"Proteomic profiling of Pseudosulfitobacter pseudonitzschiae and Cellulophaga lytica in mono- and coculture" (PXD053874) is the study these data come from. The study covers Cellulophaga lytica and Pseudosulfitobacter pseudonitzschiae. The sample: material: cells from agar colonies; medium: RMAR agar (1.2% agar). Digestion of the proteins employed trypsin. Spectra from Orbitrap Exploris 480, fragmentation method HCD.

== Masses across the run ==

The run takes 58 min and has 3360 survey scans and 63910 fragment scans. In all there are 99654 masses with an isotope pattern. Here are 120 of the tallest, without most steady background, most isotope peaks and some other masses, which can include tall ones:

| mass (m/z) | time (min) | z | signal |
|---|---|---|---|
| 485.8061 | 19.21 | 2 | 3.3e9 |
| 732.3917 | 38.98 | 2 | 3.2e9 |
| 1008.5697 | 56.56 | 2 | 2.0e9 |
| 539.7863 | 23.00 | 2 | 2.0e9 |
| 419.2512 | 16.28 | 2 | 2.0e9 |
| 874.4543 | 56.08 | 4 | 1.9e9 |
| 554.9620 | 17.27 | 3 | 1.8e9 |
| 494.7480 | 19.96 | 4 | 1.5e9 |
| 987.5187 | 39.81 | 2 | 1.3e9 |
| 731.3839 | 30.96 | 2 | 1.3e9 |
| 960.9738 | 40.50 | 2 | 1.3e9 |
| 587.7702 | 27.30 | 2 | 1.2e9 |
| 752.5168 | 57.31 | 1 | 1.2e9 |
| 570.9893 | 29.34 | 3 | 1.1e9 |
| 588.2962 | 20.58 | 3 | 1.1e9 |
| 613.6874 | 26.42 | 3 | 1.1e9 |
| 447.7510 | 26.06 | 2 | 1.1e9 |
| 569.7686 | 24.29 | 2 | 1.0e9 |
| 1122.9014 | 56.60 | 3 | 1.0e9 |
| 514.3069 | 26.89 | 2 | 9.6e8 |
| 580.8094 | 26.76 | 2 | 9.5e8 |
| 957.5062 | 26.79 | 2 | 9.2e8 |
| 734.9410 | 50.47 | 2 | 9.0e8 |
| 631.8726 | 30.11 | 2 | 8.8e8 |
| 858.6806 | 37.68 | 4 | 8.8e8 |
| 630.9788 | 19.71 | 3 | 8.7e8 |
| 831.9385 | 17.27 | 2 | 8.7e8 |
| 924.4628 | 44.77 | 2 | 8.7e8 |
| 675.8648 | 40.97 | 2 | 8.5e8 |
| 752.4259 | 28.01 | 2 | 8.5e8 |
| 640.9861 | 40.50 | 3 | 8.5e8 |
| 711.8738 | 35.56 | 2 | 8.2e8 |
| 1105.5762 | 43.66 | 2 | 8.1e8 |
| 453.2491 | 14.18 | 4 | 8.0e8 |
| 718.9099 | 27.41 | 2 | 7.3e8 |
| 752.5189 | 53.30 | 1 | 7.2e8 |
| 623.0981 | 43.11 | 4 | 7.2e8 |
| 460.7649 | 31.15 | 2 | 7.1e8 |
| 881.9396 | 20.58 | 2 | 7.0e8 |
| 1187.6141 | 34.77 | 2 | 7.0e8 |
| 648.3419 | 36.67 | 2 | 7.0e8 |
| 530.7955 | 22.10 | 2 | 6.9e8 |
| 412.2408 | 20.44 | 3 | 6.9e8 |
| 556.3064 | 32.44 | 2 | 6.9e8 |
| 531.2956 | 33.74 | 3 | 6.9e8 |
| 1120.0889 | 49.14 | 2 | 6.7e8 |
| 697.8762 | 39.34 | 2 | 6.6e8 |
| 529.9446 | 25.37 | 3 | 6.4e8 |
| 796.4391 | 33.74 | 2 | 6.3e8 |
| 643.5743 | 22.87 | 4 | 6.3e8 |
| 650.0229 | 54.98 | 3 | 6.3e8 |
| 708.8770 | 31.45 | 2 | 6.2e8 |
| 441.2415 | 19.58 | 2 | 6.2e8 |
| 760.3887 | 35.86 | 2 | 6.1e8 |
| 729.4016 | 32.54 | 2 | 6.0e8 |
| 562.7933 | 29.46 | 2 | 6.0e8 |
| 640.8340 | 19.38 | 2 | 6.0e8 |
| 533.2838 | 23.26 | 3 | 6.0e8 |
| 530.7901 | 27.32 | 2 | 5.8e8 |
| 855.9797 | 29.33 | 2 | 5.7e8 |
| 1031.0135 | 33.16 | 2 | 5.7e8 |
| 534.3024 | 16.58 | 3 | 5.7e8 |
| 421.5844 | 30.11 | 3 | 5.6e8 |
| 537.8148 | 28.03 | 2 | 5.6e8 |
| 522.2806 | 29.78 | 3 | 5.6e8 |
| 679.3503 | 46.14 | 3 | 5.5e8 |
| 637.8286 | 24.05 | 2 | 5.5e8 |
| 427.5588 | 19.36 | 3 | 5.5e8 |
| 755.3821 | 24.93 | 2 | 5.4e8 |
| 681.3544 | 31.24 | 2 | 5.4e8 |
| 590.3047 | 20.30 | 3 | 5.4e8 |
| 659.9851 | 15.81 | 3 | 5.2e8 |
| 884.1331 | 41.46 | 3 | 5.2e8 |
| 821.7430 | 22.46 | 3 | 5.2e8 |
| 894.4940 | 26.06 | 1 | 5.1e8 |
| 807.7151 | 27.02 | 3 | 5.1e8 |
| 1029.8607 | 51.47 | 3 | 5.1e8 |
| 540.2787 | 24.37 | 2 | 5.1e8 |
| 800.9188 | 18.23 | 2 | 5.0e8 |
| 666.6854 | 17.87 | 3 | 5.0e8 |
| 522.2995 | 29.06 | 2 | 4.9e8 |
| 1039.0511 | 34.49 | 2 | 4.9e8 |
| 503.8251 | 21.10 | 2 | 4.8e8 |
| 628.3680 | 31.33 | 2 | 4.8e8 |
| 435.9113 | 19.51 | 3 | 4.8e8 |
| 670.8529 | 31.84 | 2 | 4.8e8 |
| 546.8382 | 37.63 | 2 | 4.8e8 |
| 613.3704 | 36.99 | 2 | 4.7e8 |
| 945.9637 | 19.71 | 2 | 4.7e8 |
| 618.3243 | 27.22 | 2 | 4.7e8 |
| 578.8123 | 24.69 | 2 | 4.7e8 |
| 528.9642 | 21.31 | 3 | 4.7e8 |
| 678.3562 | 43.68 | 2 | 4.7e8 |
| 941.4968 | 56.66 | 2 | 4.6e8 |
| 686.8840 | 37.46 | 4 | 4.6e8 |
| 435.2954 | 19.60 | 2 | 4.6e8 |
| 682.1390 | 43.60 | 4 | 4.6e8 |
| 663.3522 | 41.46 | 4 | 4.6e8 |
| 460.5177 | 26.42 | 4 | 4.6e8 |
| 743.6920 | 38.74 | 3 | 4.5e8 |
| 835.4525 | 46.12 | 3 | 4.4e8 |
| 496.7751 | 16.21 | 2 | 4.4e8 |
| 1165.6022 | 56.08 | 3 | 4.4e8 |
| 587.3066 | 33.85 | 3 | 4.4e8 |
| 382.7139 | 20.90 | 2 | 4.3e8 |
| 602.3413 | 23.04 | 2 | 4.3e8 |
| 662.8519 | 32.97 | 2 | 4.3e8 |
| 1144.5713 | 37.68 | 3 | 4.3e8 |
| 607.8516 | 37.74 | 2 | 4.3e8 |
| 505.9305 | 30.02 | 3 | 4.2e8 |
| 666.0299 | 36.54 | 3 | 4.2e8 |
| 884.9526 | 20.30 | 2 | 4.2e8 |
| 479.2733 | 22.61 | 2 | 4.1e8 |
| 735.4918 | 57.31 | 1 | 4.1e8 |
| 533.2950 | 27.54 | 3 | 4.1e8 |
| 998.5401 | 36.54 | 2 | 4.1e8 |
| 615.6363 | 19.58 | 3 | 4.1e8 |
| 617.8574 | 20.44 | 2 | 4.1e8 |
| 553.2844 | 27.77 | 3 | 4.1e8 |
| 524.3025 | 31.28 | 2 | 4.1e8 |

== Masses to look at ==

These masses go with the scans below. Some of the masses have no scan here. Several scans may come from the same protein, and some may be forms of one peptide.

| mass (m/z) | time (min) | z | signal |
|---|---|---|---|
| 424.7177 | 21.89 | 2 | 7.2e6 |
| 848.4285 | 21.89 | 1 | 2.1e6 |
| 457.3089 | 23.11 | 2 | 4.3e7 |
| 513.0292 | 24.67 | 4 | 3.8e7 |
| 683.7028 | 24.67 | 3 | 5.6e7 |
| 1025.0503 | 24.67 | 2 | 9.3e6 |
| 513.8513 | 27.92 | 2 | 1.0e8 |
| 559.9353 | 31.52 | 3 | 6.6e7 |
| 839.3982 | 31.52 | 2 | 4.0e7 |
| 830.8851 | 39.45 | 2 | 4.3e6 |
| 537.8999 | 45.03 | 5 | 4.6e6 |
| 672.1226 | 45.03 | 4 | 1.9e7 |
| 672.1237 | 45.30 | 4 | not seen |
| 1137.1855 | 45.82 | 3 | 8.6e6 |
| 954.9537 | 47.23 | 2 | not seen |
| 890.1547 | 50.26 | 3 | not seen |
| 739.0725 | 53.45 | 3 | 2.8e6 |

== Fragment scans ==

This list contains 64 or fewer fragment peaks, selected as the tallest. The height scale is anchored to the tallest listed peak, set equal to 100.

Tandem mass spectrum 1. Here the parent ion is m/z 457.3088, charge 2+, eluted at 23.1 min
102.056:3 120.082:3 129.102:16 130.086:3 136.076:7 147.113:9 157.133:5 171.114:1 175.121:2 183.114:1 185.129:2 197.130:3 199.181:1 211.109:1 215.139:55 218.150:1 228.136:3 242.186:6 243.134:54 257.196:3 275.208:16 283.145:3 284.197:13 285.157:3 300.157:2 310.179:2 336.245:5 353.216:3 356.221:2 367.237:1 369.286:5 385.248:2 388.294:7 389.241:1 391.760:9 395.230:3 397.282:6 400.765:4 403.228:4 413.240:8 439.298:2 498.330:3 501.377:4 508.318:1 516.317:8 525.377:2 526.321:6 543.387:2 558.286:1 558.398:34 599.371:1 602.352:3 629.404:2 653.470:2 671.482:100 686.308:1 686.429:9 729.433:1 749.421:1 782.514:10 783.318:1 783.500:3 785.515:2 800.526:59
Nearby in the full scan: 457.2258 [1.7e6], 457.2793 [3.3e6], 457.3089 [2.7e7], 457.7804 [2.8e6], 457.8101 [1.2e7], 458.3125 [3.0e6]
Assigned peaks: 102.056 imm. E, 129.102 y1-H2O, 130.086 y1-NH3, 147.113 y1, 171.114 internal-LG, 215.139 a2, 242.186 internal-IK, 243.134 b2, 257.196 y2-H2O, 275.208 y2, 284.197 internal-LGL, 300.157 internal-ELG, 336.245 y6(2+), 356.221 b3, 385.248 a4, 388.294 y3, 391.760 y7-H2O(2+), 395.230 b4-H2O, 397.282 internal-LGLI, 400.765 y7(2+), 413.240 b4, 498.330 a5, 501.377 y4, 508.318 b5-H2O, 526.321 b5, 558.398 y5, 671.482 y6, 782.514 y7-H2O, 783.500 y7-NH3, 800.526 y7
First choice: IELGLIKK
P(correct): 99%
Runners-up: none close
From: 2OG-Fe(II) oxygenase (Celly_2923, F0RC76)

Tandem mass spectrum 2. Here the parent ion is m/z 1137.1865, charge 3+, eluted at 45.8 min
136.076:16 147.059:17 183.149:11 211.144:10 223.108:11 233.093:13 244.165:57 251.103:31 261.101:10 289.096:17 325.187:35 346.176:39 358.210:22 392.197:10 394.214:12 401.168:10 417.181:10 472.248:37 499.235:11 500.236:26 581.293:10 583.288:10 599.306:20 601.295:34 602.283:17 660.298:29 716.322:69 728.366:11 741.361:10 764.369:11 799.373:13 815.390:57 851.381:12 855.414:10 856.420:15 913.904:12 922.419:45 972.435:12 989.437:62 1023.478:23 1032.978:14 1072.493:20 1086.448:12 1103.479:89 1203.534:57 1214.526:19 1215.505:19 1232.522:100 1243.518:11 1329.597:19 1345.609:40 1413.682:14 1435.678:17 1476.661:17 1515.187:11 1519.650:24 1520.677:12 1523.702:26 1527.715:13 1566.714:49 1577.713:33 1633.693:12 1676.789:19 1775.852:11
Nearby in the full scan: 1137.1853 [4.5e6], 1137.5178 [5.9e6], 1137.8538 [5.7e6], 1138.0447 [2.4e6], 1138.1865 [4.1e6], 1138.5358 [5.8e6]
Assigned peaks: 136.076 imm. Y, 183.149 internal-IP-CO, 211.144 internal-IP, 223.108 a2, 233.093 b2-H2O, 244.165 y2, 251.103 b2, 261.101 internal-NC[+71.0371]-CO, 289.096 internal-NC[+71.0371], 325.187 internal-PLN, 346.176 b3-H2O, 358.210 y3, 392.197 internal-PFF, 417.181 internal-C[+71.0371]LE, 472.248 y4, 499.235 internal-PLNC[+71.0371], 583.288 y5-H2O, 601.295 y5, 660.298 internal-PFFMH, 716.322 y6, 741.361 internal-PLNC[+71.0371]LE, 815.390 y7, 913.904 y15-NH3(2+), 922.419 y15(2+), 989.437 y8, 1023.478 b8, 1032.978 b17(2+), 1086.448 y9-NH3, 1103.479 y9, 1215.505 y10-NH3, 1232.522 y10, 1345.609 y11, 1435.678 b12, 1519.650 y12, 1566.714 b13, 1633.693 y13
First choice: YSIPFFMHPVSEMPLNC[+71.0371]LENC[+71.0371]VDENNPK
P(correct): 90%
Runners-up: none close
From: 2OG-Fe(II) oxygenase (Celly_2923, F0RC76)
Likely co-fragmented peptide: VDDGIVVTFDENSGVFFDTAK/2 at m/z 1138.04, with 500.236 b5, 581.293 y5, 599.306 b6, 728.366 y6, 1329.597 y12, 1476.661 y13, 1577.713 y14, 1676.789 y15, 1775.852 y16

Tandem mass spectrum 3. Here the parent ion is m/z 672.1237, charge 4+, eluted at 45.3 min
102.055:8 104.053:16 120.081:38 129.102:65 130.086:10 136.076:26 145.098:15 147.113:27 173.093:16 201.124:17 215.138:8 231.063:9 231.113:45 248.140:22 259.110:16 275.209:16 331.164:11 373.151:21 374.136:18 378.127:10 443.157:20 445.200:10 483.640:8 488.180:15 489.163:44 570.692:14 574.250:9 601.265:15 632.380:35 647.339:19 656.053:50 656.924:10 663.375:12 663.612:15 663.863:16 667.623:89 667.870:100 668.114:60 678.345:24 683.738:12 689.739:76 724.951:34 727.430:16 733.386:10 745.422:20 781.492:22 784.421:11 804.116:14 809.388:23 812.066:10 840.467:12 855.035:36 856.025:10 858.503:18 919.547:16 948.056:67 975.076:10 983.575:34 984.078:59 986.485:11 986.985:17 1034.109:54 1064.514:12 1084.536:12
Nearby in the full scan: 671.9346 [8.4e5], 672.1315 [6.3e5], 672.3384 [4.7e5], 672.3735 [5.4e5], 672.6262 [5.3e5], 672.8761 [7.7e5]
Assigned peaks: 102.055 imm. E, 120.081 imm. F, 129.102 y1-H2O, 130.086 y1-NH3, 145.098 internal-TA-CO, 147.113 y1, 173.093 internal-TA, 215.138 internal-IT, 231.063 internal-DD, 248.140 a2, 259.110 b2-NH3, 275.209 y2, 373.151 b3-H2O, 374.136 b3-NH3, 378.127 internal-FDD, 483.640 y12(3+), 488.180 b4-H2O, 489.163 b4-NH3, 601.265 b5-H2O, 632.380 y16(3+), 656.053 y17(3+), 667.623 precursor-H2O(4+), 667.870 precursor-NH3(4+), 689.739 y18(3+), 724.951 y12(2+), 727.430 y19(3+), 781.492 y13(2+), 804.116 y21(3+), 855.035 y14(2+), 919.547 y15(2+), 948.056 y16(2+), 975.076 y17-NH3(2+), 983.575 y17(2+), 984.078 y17(2+)+i, 1034.109 y18(2+), 1084.536 b19-NH3(2+)
First choice: QFDDITAGEFLHERLIELGLIKK
P(correct): 99%
Runners-up: none close
From: 2OG-Fe(II) oxygenase (Celly_2923, F0RC76)

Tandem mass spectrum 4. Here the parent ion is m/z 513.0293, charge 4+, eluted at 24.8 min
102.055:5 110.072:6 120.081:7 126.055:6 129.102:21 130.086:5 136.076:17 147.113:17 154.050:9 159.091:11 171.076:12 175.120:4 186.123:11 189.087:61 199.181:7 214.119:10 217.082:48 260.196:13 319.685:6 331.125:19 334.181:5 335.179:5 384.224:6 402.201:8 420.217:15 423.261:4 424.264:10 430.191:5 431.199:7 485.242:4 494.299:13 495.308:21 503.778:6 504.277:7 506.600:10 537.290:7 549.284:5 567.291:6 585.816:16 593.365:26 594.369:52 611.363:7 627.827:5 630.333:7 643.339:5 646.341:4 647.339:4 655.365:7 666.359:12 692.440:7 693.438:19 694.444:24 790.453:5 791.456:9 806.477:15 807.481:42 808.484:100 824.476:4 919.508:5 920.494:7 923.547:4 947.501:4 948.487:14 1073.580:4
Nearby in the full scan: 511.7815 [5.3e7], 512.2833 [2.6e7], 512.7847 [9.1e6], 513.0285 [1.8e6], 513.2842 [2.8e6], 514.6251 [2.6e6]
Assigned peaks: 102.055 imm. E, 110.072 imm. H, 159.091 imm. W, 171.076 b2-H2O, 175.120 y1, 189.087 b2, 420.217 y4, 537.290 b10(2+), 549.284 b5-H2O, 567.291 b5, 585.816 y10(2+), 666.359 b6, 1073.580 b10
First choice: STIHQVVNPPKELWGTSR
P(correct): 90%
Runners-up: none close
From: 2OG-Fe(II) oxygenase (Celly_2923, F0RC76)
Likely co-fragmented peptide: SENVVAYIK/2 at m/z 511.78, with 147.113 y1, 217.082 b2, 260.196 y2, 331.125 b3, 423.261 y3, 430.191 b4, 494.299 y4, 593.365 y5, 692.440 y6, 806.477 y7

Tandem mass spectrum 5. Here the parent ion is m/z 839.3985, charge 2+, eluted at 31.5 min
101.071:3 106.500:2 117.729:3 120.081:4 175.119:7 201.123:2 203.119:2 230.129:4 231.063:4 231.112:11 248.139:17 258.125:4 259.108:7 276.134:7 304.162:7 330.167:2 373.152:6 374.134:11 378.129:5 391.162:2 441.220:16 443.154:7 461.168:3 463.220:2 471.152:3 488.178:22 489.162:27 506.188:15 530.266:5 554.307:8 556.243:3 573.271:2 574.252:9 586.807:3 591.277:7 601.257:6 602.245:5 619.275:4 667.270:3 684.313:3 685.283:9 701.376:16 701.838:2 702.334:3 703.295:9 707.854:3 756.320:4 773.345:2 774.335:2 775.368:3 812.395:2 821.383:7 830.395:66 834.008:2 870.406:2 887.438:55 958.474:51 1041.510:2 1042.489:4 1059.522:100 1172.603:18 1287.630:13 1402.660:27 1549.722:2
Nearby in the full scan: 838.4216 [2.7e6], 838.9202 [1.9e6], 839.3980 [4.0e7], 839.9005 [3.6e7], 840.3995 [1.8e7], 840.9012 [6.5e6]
Assigned peaks: 101.071 a1, 120.081 imm. F, 175.119 y1, 231.063 internal-DD, 248.139 a2, 258.125 b2-H2O, 259.108 b2-NH3, 276.134 b2, 304.162 y2, 330.167 internal-DIT, 373.152 b3-H2O, 374.134 b3-NH3, 378.129 internal-FDD, 391.162 b3, 441.220 y3, 488.178 b4-H2O, 489.162 b4-NH3, 506.188 b4, 530.266 y9(2+), 554.307 y4, 586.807 y10(2+), 591.277 a5, 601.257 b5-H2O, 602.245 b5-NH3, 619.275 b5, 701.376 y5, 701.838 y12(2+), 702.334 y12(2+)+i, 703.295 b6-NH3, 773.345 b7-H2O, 774.335 b7-NH3, 775.368 y13(2+), 830.395 precursor-H2O(2+), 870.406 y7-NH3, 887.438 y7, 958.474 y8, 1041.510 y9-H2O, 1042.489 y9-NH3, 1059.522 y9, 1172.603 y10, 1287.630 y11, 1402.660 y12, 1549.722 y13
First choice: QFDDITAGEFLHER
P(correct): 99%
Runners-up: none close
From: 2OG-Fe(II) oxygenase (Celly_2923, F0RC76)

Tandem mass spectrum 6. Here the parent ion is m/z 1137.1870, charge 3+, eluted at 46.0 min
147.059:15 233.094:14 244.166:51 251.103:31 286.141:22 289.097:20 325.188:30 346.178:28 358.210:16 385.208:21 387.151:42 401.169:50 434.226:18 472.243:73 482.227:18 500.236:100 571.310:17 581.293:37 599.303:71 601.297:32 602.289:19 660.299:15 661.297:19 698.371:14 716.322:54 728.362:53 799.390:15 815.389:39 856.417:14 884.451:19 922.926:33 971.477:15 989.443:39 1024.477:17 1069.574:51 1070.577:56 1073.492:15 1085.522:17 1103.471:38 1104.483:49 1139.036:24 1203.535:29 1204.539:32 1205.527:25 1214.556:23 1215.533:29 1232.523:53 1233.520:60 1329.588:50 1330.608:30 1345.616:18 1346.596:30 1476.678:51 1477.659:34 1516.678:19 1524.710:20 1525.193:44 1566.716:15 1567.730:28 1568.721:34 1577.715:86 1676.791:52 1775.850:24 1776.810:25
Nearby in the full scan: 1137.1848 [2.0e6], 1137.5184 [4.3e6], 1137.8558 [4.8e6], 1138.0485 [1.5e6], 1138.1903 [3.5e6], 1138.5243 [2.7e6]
The same precursor as scan 2 and at about the same time. Recurring here: scan 2's y3, y5, y6, y7, y8, y9, y10 and y11.
Assigned peaks: 233.094 b2-H2O, 244.166 y2, 251.103 b2, 325.188 internal-PLN, 346.178 b3-H2O, 358.210 y3, 601.297 y5, 660.299 internal-PFFMH, 716.322 y6, 815.389 y7, 989.443 y8, 1103.471 y9, 1104.483 y9+i, 1232.523 y10, 1233.520 y10+i, 1345.616 y11, 1566.716 b13, 1567.730 b13+i, 1568.721 b13+2i
First choice: YSIPFFMHPVSEMPLNC[+71.0371]LENC[+71.0371]VDENNPK
P(correct): 90%
Runners-up: none close
From: 2OG-Fe(II) oxygenase (Celly_2923, F0RC76)
Likely co-fragmented peptide: VDDGIVVTFDENSGVFFDTAK/2 at m/z 1138.04, with 387.151 b4, 434.226 y4, 500.236 b5, 581.293 y5, 599.303 b6, 698.371 b7, 728.362 y6, 884.451 y8, 1085.522 y10, 1577.715 y14, 1676.791 y15, 1775.850 y16

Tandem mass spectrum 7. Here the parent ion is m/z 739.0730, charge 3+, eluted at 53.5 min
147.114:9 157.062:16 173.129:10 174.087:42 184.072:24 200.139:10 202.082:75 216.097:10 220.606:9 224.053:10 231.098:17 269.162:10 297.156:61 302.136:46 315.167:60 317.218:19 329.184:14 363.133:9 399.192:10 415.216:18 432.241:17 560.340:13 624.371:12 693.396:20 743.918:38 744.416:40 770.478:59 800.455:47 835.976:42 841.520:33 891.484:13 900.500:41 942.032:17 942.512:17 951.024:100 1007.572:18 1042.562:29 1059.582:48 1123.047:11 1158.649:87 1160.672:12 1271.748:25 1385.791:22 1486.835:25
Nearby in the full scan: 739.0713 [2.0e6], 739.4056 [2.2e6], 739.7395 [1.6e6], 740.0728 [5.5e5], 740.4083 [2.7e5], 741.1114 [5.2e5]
Assigned peaks: no assignments
First choice: unknown

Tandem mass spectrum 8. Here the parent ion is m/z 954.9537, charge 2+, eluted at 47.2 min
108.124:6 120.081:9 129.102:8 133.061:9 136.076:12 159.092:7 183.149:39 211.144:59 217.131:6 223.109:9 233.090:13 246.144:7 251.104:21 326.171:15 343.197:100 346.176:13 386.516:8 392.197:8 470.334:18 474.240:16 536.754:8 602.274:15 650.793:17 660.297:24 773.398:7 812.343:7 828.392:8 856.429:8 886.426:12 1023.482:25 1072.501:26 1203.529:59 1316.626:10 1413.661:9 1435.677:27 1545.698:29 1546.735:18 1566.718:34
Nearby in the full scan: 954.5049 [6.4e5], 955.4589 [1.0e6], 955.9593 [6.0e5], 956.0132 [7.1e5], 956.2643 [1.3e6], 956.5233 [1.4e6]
Compared with scan 2, this peptide measures about 1500.64 Da lighter. The peaks in common include scan 2's b2, b8, b12 and b13.
Assigned peaks: 120.081 imm. F, 133.061 y1, 136.076 imm. Y, 183.149 internal-IP-CO, 211.144 internal-IP, 223.109 a2, 233.090 b2-H2O, 246.144 y2, 251.104 b2, 326.171 y3-NH3, 343.197 y3, 346.176 b3-H2O, 392.197 internal-PFF, 474.240 y4, 660.297 internal-PFFMH, 886.426 b7, 1023.482 b8, 1435.677 b12, 1566.718 b13
First choice: YSIPFFMHPVSEMPLN
P(correct): 99%
Runners-up: none close
From: 2OG-Fe(II) oxygenase (Celly_2923, F0RC76)

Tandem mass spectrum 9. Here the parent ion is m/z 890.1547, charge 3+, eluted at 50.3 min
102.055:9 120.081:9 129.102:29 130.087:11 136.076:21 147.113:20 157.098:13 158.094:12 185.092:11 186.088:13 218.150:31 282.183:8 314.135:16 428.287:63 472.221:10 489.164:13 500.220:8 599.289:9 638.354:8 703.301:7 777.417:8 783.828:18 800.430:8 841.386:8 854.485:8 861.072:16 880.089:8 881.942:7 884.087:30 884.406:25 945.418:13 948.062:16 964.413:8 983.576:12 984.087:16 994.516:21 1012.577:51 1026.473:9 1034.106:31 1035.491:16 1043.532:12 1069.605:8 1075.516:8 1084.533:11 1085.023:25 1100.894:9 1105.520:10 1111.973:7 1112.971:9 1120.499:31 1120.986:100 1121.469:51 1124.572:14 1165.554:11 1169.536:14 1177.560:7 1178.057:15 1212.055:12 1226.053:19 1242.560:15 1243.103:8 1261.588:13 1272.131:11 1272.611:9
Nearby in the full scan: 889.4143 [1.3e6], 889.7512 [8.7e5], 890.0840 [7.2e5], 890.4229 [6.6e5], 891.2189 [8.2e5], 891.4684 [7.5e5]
Against scan 3, this peptide measures about 17.02 Da lighter. Shared peaks include that scan's y1, y16(2+), y17(2+) and y18(2+).
Assigned peaks: 102.055 imm. E, 120.081 imm. F, 129.102 y1-H2O, 130.087 y1-NH3, 147.113 y1, 489.164 b4, 703.301 b6, 948.062 y16(2+), 983.576 y17(2+), 1034.106 y18(2+), 1084.533 b19(2+)
First choice: (pyro)-QFDDITAGEFLHERLIELGLIKK
P(correct): 90%
Runners-up: none close
From: 2OG-Fe(II) oxygenase (Celly_2923, F0RC76)

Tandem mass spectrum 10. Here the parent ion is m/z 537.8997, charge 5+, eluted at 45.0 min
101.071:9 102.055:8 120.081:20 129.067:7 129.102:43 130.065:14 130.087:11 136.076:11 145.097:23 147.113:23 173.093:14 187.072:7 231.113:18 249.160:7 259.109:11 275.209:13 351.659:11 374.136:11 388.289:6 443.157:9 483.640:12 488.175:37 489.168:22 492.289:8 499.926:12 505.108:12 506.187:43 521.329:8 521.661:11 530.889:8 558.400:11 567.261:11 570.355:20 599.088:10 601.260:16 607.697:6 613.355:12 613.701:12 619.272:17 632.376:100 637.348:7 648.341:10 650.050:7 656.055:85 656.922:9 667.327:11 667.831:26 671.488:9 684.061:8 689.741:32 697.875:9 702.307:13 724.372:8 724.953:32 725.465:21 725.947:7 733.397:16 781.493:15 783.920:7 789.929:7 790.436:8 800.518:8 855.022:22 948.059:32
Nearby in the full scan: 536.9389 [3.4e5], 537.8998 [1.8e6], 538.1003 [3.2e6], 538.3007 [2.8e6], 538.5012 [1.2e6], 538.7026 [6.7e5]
Same neutral mass as scan 3, at another charge and at about the same time. The peaks in common include that scan's y12(2+), y12(3+), y13(2+), y14(2+), y16(2+), y16(3+), y17(3+) and y18(3+).
Assigned peaks: 101.071 a1, 102.055 imm. E, 120.081 imm. F, 129.067 internal-AG, 129.102 y1-H2O, 130.087 y1-NH3, 145.097 internal-TA-CO, 147.113 y1, 173.093 internal-TA, 187.072 internal-GE, 259.109 b2-NH3, 275.209 y2, 374.136 b3-NH3, 388.289 y3, 483.640 y12(3+), 488.175 b4-H2O, 489.168 b4-NH3, 506.187 b4, 521.329 y13(3+), 521.661 y13(3+)+i, 558.400 y5, 570.355 y14(3+), 601.260 b5-H2O, 619.272 b5, 632.376 y16(3+), 656.055 y17(3+), 671.488 y6, 689.741 y18(3+), 702.307 b6-H2O, 724.953 y12(2+), 781.493 y13(2+), 800.518 y7, 855.022 y14(2+), 948.059 y16(2+)
First choice: QFDDITAGEFLHERLIELGLIKK
P(correct): 99%
Runners-up: none close
From: 2OG-Fe(II) oxygenase (Celly_2923, F0RC76)

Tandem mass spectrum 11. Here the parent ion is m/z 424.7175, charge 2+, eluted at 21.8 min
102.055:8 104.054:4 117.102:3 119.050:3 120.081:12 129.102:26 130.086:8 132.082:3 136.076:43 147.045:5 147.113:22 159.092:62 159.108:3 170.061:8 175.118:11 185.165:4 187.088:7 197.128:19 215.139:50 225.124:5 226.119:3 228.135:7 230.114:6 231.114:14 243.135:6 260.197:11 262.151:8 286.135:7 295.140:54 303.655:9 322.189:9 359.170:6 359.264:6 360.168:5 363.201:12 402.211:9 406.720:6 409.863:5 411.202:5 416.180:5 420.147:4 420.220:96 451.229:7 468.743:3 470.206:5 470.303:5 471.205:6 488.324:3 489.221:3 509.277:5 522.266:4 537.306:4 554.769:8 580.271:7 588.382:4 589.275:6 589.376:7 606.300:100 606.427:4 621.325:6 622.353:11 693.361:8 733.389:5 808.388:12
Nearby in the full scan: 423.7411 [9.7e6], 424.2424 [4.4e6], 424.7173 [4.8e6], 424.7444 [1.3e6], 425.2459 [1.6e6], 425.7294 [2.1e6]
Assigned peaks: 102.055 a1, 159.092 imm. W, 175.118 y1, 215.139 a2, 225.124 b2-H2O, 243.135 b2, 262.151 y2, 295.140 y5-NH3(2+), 303.655 y5(2+), 363.201 y3, 402.211 y4-H2O, 411.202 b3-H2O, 420.220 y4, 589.275 y5-NH3, 606.300 y5
First choice: ELWGTSR
P(correct): 99%
Runners-up: none close
From: 2OG-Fe(II) oxygenase (Celly_2923, F0RC76)
Likely co-fragmented peptide: YGDKDLEEFR/3 at m/z 424.54, with 322.189 y2, 451.229 y3, 580.271 y4, 693.361 y5, 808.388 y6

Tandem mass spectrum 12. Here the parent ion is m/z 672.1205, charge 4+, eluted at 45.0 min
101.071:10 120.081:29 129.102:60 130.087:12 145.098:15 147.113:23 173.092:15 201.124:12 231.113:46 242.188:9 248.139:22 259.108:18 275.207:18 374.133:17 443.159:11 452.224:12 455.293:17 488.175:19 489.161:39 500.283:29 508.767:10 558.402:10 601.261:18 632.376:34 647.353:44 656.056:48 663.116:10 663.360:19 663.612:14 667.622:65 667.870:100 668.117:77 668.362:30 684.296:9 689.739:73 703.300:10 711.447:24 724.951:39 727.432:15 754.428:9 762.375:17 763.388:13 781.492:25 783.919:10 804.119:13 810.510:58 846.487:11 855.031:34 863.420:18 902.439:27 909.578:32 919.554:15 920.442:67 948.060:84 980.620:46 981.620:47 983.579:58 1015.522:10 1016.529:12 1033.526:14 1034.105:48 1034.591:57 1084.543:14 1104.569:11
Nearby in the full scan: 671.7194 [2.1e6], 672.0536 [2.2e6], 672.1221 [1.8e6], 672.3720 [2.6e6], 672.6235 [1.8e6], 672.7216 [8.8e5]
Same neutral mass as scan 10, at another charge and at about the same time. Shared peaks include that scan's y5, y12(2+), y13(2+), y14(2+), y16(2+), y16(3+), y17(3+) and y18(3+).
Assigned peaks: 101.071 a1, 120.081 imm. F, 129.102 y1-H2O, 130.087 y1-NH3, 145.098 internal-TA-CO, 147.113 y1, 173.092 internal-TA, 248.139 a2, 259.108 b2-NH3, 275.207 y2, 374.133 b3-NH3, 488.175 b4-H2O, 489.161 b4-NH3, 558.402 y5, 601.261 b5-H2O, 632.376 y16(3+), 656.056 y17(3+), 667.622 precursor-H2O(4+), 667.870 precursor-NH3(4+), 668.117 precursor-NH3(4+)+i, 668.362 precursor-NH3(4+)+2i, 689.739 y18(3+), 703.300 b6-NH3, 724.951 y12(2+), 727.432 y19(3+), 781.492 y13(2+), 804.119 y21(3+), 855.031 y14(2+), 919.554 y15(2+), 948.060 y16(2+), 983.579 y17(2+), 1034.105 y18(2+), 1084.543 b19-NH3(2+)
First choice: QFDDITAGEFLHERLIELGLIKK
P(correct): 99%
Runners-up: none close
From: 2OG-Fe(II) oxygenase (Celly_2923, F0RC76)
Likely co-fragmented peptide: KLLDIAGVVALGTDFPVER/3 at m/z 671.72, with 242.188 b2, 500.283 y4, 647.353 y5, 762.375 y6, 810.510 b8, 909.578 b9, 920.442 y8, 980.620 b10, 1033.526 y9, 1104.569 y10

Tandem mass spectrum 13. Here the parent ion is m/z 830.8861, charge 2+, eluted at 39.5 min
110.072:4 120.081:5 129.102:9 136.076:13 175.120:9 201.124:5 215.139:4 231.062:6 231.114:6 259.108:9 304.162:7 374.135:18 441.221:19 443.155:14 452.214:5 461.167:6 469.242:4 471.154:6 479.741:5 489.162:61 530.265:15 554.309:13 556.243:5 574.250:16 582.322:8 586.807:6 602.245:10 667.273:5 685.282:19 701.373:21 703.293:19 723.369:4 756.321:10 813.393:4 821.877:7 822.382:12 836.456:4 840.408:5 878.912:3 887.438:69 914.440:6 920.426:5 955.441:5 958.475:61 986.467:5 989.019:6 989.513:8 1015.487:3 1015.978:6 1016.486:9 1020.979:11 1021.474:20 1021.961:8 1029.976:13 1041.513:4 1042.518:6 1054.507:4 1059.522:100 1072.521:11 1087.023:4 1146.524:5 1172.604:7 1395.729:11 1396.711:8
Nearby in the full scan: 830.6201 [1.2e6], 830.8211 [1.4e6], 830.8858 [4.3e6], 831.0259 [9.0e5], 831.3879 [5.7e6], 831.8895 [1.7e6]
Compared with scan 5, this peptide measures about 17.02 Da lighter. The peaks in common include that scan's y4, y5, y7, y8, y9, y9(2+), y10 and y10(2+). Moved by the same mass: scan 5's b2 to 259.108, b3 to 374.135, b4 to 489.162, b5 to 602.245.
Assigned peaks: 110.072 imm. H, 120.081 imm. F, 175.120 y1, 215.139 internal-IT, 231.062 internal-DD, 231.114 a2, 259.108 b2, 304.162 y2, 374.135 b3, 441.221 y3, 461.167 a4, 471.154 b4-H2O, 479.741 y8(2+), 489.162 b4, 530.265 y9(2+), 554.309 y4, 574.250 a5, 586.807 y10(2+), 602.245 b5, 685.282 b6-H2O, 701.373 y5, 703.293 b6, 756.321 b7-H2O, 813.393 y6-NH3, 821.877 precursor-H2O(2+), 822.382 precursor-H2O(2+)+i, 887.438 y7, 958.475 y8, 1041.513 y9-H2O, 1059.522 y9, 1172.604 y10
First choice: (pyro)-QFDDITAGEFLHER
P(correct): 99%
Runners-up: none close
From: 2OG-Fe(II) oxygenase (Celly_2923, F0RC76)

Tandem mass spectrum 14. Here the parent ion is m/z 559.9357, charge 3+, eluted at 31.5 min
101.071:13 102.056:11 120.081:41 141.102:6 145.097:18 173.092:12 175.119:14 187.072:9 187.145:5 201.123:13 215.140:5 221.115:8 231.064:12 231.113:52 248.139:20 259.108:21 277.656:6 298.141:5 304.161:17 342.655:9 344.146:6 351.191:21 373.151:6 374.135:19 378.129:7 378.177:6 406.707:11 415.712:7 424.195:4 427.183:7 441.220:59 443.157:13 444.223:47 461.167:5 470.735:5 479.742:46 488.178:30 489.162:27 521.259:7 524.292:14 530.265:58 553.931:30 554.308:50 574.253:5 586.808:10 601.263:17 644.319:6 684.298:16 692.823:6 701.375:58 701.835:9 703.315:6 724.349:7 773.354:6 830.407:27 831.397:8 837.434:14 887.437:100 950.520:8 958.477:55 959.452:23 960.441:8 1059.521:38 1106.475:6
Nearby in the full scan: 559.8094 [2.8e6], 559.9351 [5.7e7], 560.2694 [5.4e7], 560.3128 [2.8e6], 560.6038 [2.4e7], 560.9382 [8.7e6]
Same neutral mass as scan 5, in a different charge state and at about the same time. Shared peaks include scan 5's y4, y5, y7, y8, y9, y9(2+), y10(2+) and y12(2+).
Assigned peaks: 101.071 a1, 102.056 imm. E, 120.081 imm. F, 145.097 internal-TA-CO, 173.092 internal-TA, 175.119 y1, 187.072 internal-GE, 187.145 internal-IT-CO, 215.140 internal-IT, 221.115 y3(2+), 248.139 a2, 259.108 b2-NH3, 277.656 y4(2+), 304.161 y2, 344.146 internal-DDI, 351.191 y5(2+), 373.151 b3-H2O, 374.135 b3-NH3, 378.129 internal-FDD, 406.707 y6-H2O(2+), 415.712 y6(2+), 424.195 y3-NH3, 441.220 y3, 444.223 y7(2+), 470.735 y8-H2O(2+), 479.742 y8(2+), 488.178 b4-H2O, 489.162 b4-NH3, 521.259 y9-H2O(2+), 530.265 y9(2+), 553.931 precursor-H2O(3+), 554.308 y4, 586.808 y10(2+), 601.263 b5-H2O, 644.319 y11(2+), 692.823 y12-H2O(2+), 701.375 y5, 701.835 y12(2+), 773.354 b7-H2O, 887.437 y7, 958.477 y8, 1059.521 y9, 1106.475 b10-H2O
First choice: QFDDITAGEFLHER
P(correct): 99%
Runners-up: none close
From: 2OG-Fe(II) oxygenase (Celly_2923, F0RC76)

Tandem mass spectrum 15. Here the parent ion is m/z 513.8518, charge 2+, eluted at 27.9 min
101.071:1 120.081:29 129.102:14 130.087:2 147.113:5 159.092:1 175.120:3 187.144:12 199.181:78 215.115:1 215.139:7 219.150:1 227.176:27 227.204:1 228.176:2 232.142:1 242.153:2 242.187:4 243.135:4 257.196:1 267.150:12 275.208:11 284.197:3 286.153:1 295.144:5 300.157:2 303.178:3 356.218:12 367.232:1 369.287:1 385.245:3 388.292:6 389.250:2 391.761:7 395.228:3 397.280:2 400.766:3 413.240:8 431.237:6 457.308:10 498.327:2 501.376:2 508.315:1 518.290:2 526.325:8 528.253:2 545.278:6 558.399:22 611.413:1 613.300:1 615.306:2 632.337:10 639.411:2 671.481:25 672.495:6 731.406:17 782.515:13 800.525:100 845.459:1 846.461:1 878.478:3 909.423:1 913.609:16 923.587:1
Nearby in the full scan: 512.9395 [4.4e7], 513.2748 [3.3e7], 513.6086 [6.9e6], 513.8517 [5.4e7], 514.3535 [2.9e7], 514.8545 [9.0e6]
Against scan 1, this peptide measures about 113.09 Da heavier. Shared peaks include that scan's y1, y2, y3, y4, y5, y6, y7 and y7(2+). Shifted by that mass: that scan's b2 to 356.218 (b3 here), b4 to 526.325 (b5 here), b5 to 639.411 (b6 here).
Assigned peaks: 129.102 y1-H2O, 130.087 y1-NH3, 147.113 y1, 199.181 a2, 215.139 internal-IE-CO, 227.176 b2, 242.187 internal-IK, 243.135 internal-IE, 257.196 y2-H2O, 275.208 y2, 284.197 internal-LGL, 300.157 internal-ELG, 356.218 b3, 388.292 y3, 391.761 y7-H2O(2+), 397.280 internal-LGLI, 400.766 y7(2+), 413.240 internal-IELG, 457.308 y8(2+), 498.327 a5, 501.376 y4, 508.315 b5-H2O, 526.325 b5, 558.399 y5, 611.413 a6, 639.411 b6, 671.481 y6, 782.515 y7-H2O, 800.525 y7, 913.609 y8
First choice: LIELGLIKK
P(correct): 99%
Runners-up: none close
From: 2OG-Fe(II) oxygenase (Celly_2923, F0RC76)

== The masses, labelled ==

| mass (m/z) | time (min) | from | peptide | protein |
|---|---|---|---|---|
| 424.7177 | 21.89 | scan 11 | ELWGTSR | 2OG-Fe(II) oxygenase (F0RC76) |
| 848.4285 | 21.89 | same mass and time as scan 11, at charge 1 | ELWGTSR | 2OG-Fe(II) oxygenase (F0RC76) |
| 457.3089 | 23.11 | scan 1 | IELGLIKK | 2OG-Fe(II) oxygenase (F0RC76) |
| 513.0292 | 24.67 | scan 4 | STIHQVVNPPKELWGTSR | 2OG-Fe(II) oxygenase (F0RC76) |
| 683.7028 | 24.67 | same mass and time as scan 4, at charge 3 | STIHQVVNPPKELWGTSR | 2OG-Fe(II) oxygenase (F0RC76) |
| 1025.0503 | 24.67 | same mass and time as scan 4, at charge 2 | STIHQVVNPPKELWGTSR | 2OG-Fe(II) oxygenase (F0RC76) |
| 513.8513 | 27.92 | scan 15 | LIELGLIKK | 2OG-Fe(II) oxygenase (F0RC76) |
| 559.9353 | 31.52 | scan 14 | QFDDITAGEFLHER | 2OG-Fe(II) oxygenase (F0RC76) |
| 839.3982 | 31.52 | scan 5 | QFDDITAGEFLHER | 2OG-Fe(II) oxygenase (F0RC76) |
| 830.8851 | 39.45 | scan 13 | (pyro)-QFDDITAGEFLHER | 2OG-Fe(II) oxygenase (F0RC76) |
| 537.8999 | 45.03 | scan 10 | QFDDITAGEFLHERLIELGLIKK | 2OG-Fe(II) oxygenase (F0RC76) |
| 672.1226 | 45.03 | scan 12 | QFDDITAGEFLHERLIELGLIKK | 2OG-Fe(II) oxygenase (F0RC76) |
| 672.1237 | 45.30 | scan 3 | QFDDITAGEFLHERLIELGLIKK | 2OG-Fe(II) oxygenase (F0RC76) |
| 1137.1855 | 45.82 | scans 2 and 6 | YSIPFFMHPVSEMPLNC[+71.0371]LENC[+71.0371]VDENNPK | 2OG-Fe(II) oxygenase (F0RC76) |
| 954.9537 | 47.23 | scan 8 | YSIPFFMHPVSEMPLN | 2OG-Fe(II) oxygenase (F0RC76) |
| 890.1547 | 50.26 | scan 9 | (pyro)-QFDDITAGEFLHERLIELGLIKK | 2OG-Fe(II) oxygenase (F0RC76) |
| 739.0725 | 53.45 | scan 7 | unassigned | - |

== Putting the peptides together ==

- Scans 1, 2, 3, 4, 5, 6, 8, 9, 10, 11, 12, 13, 14 and 15: 8 peptides of 2OG-Fe(II) oxygenase (Celly_2923, F0RC76). These scans cover residues 248-316 of its 316 residues.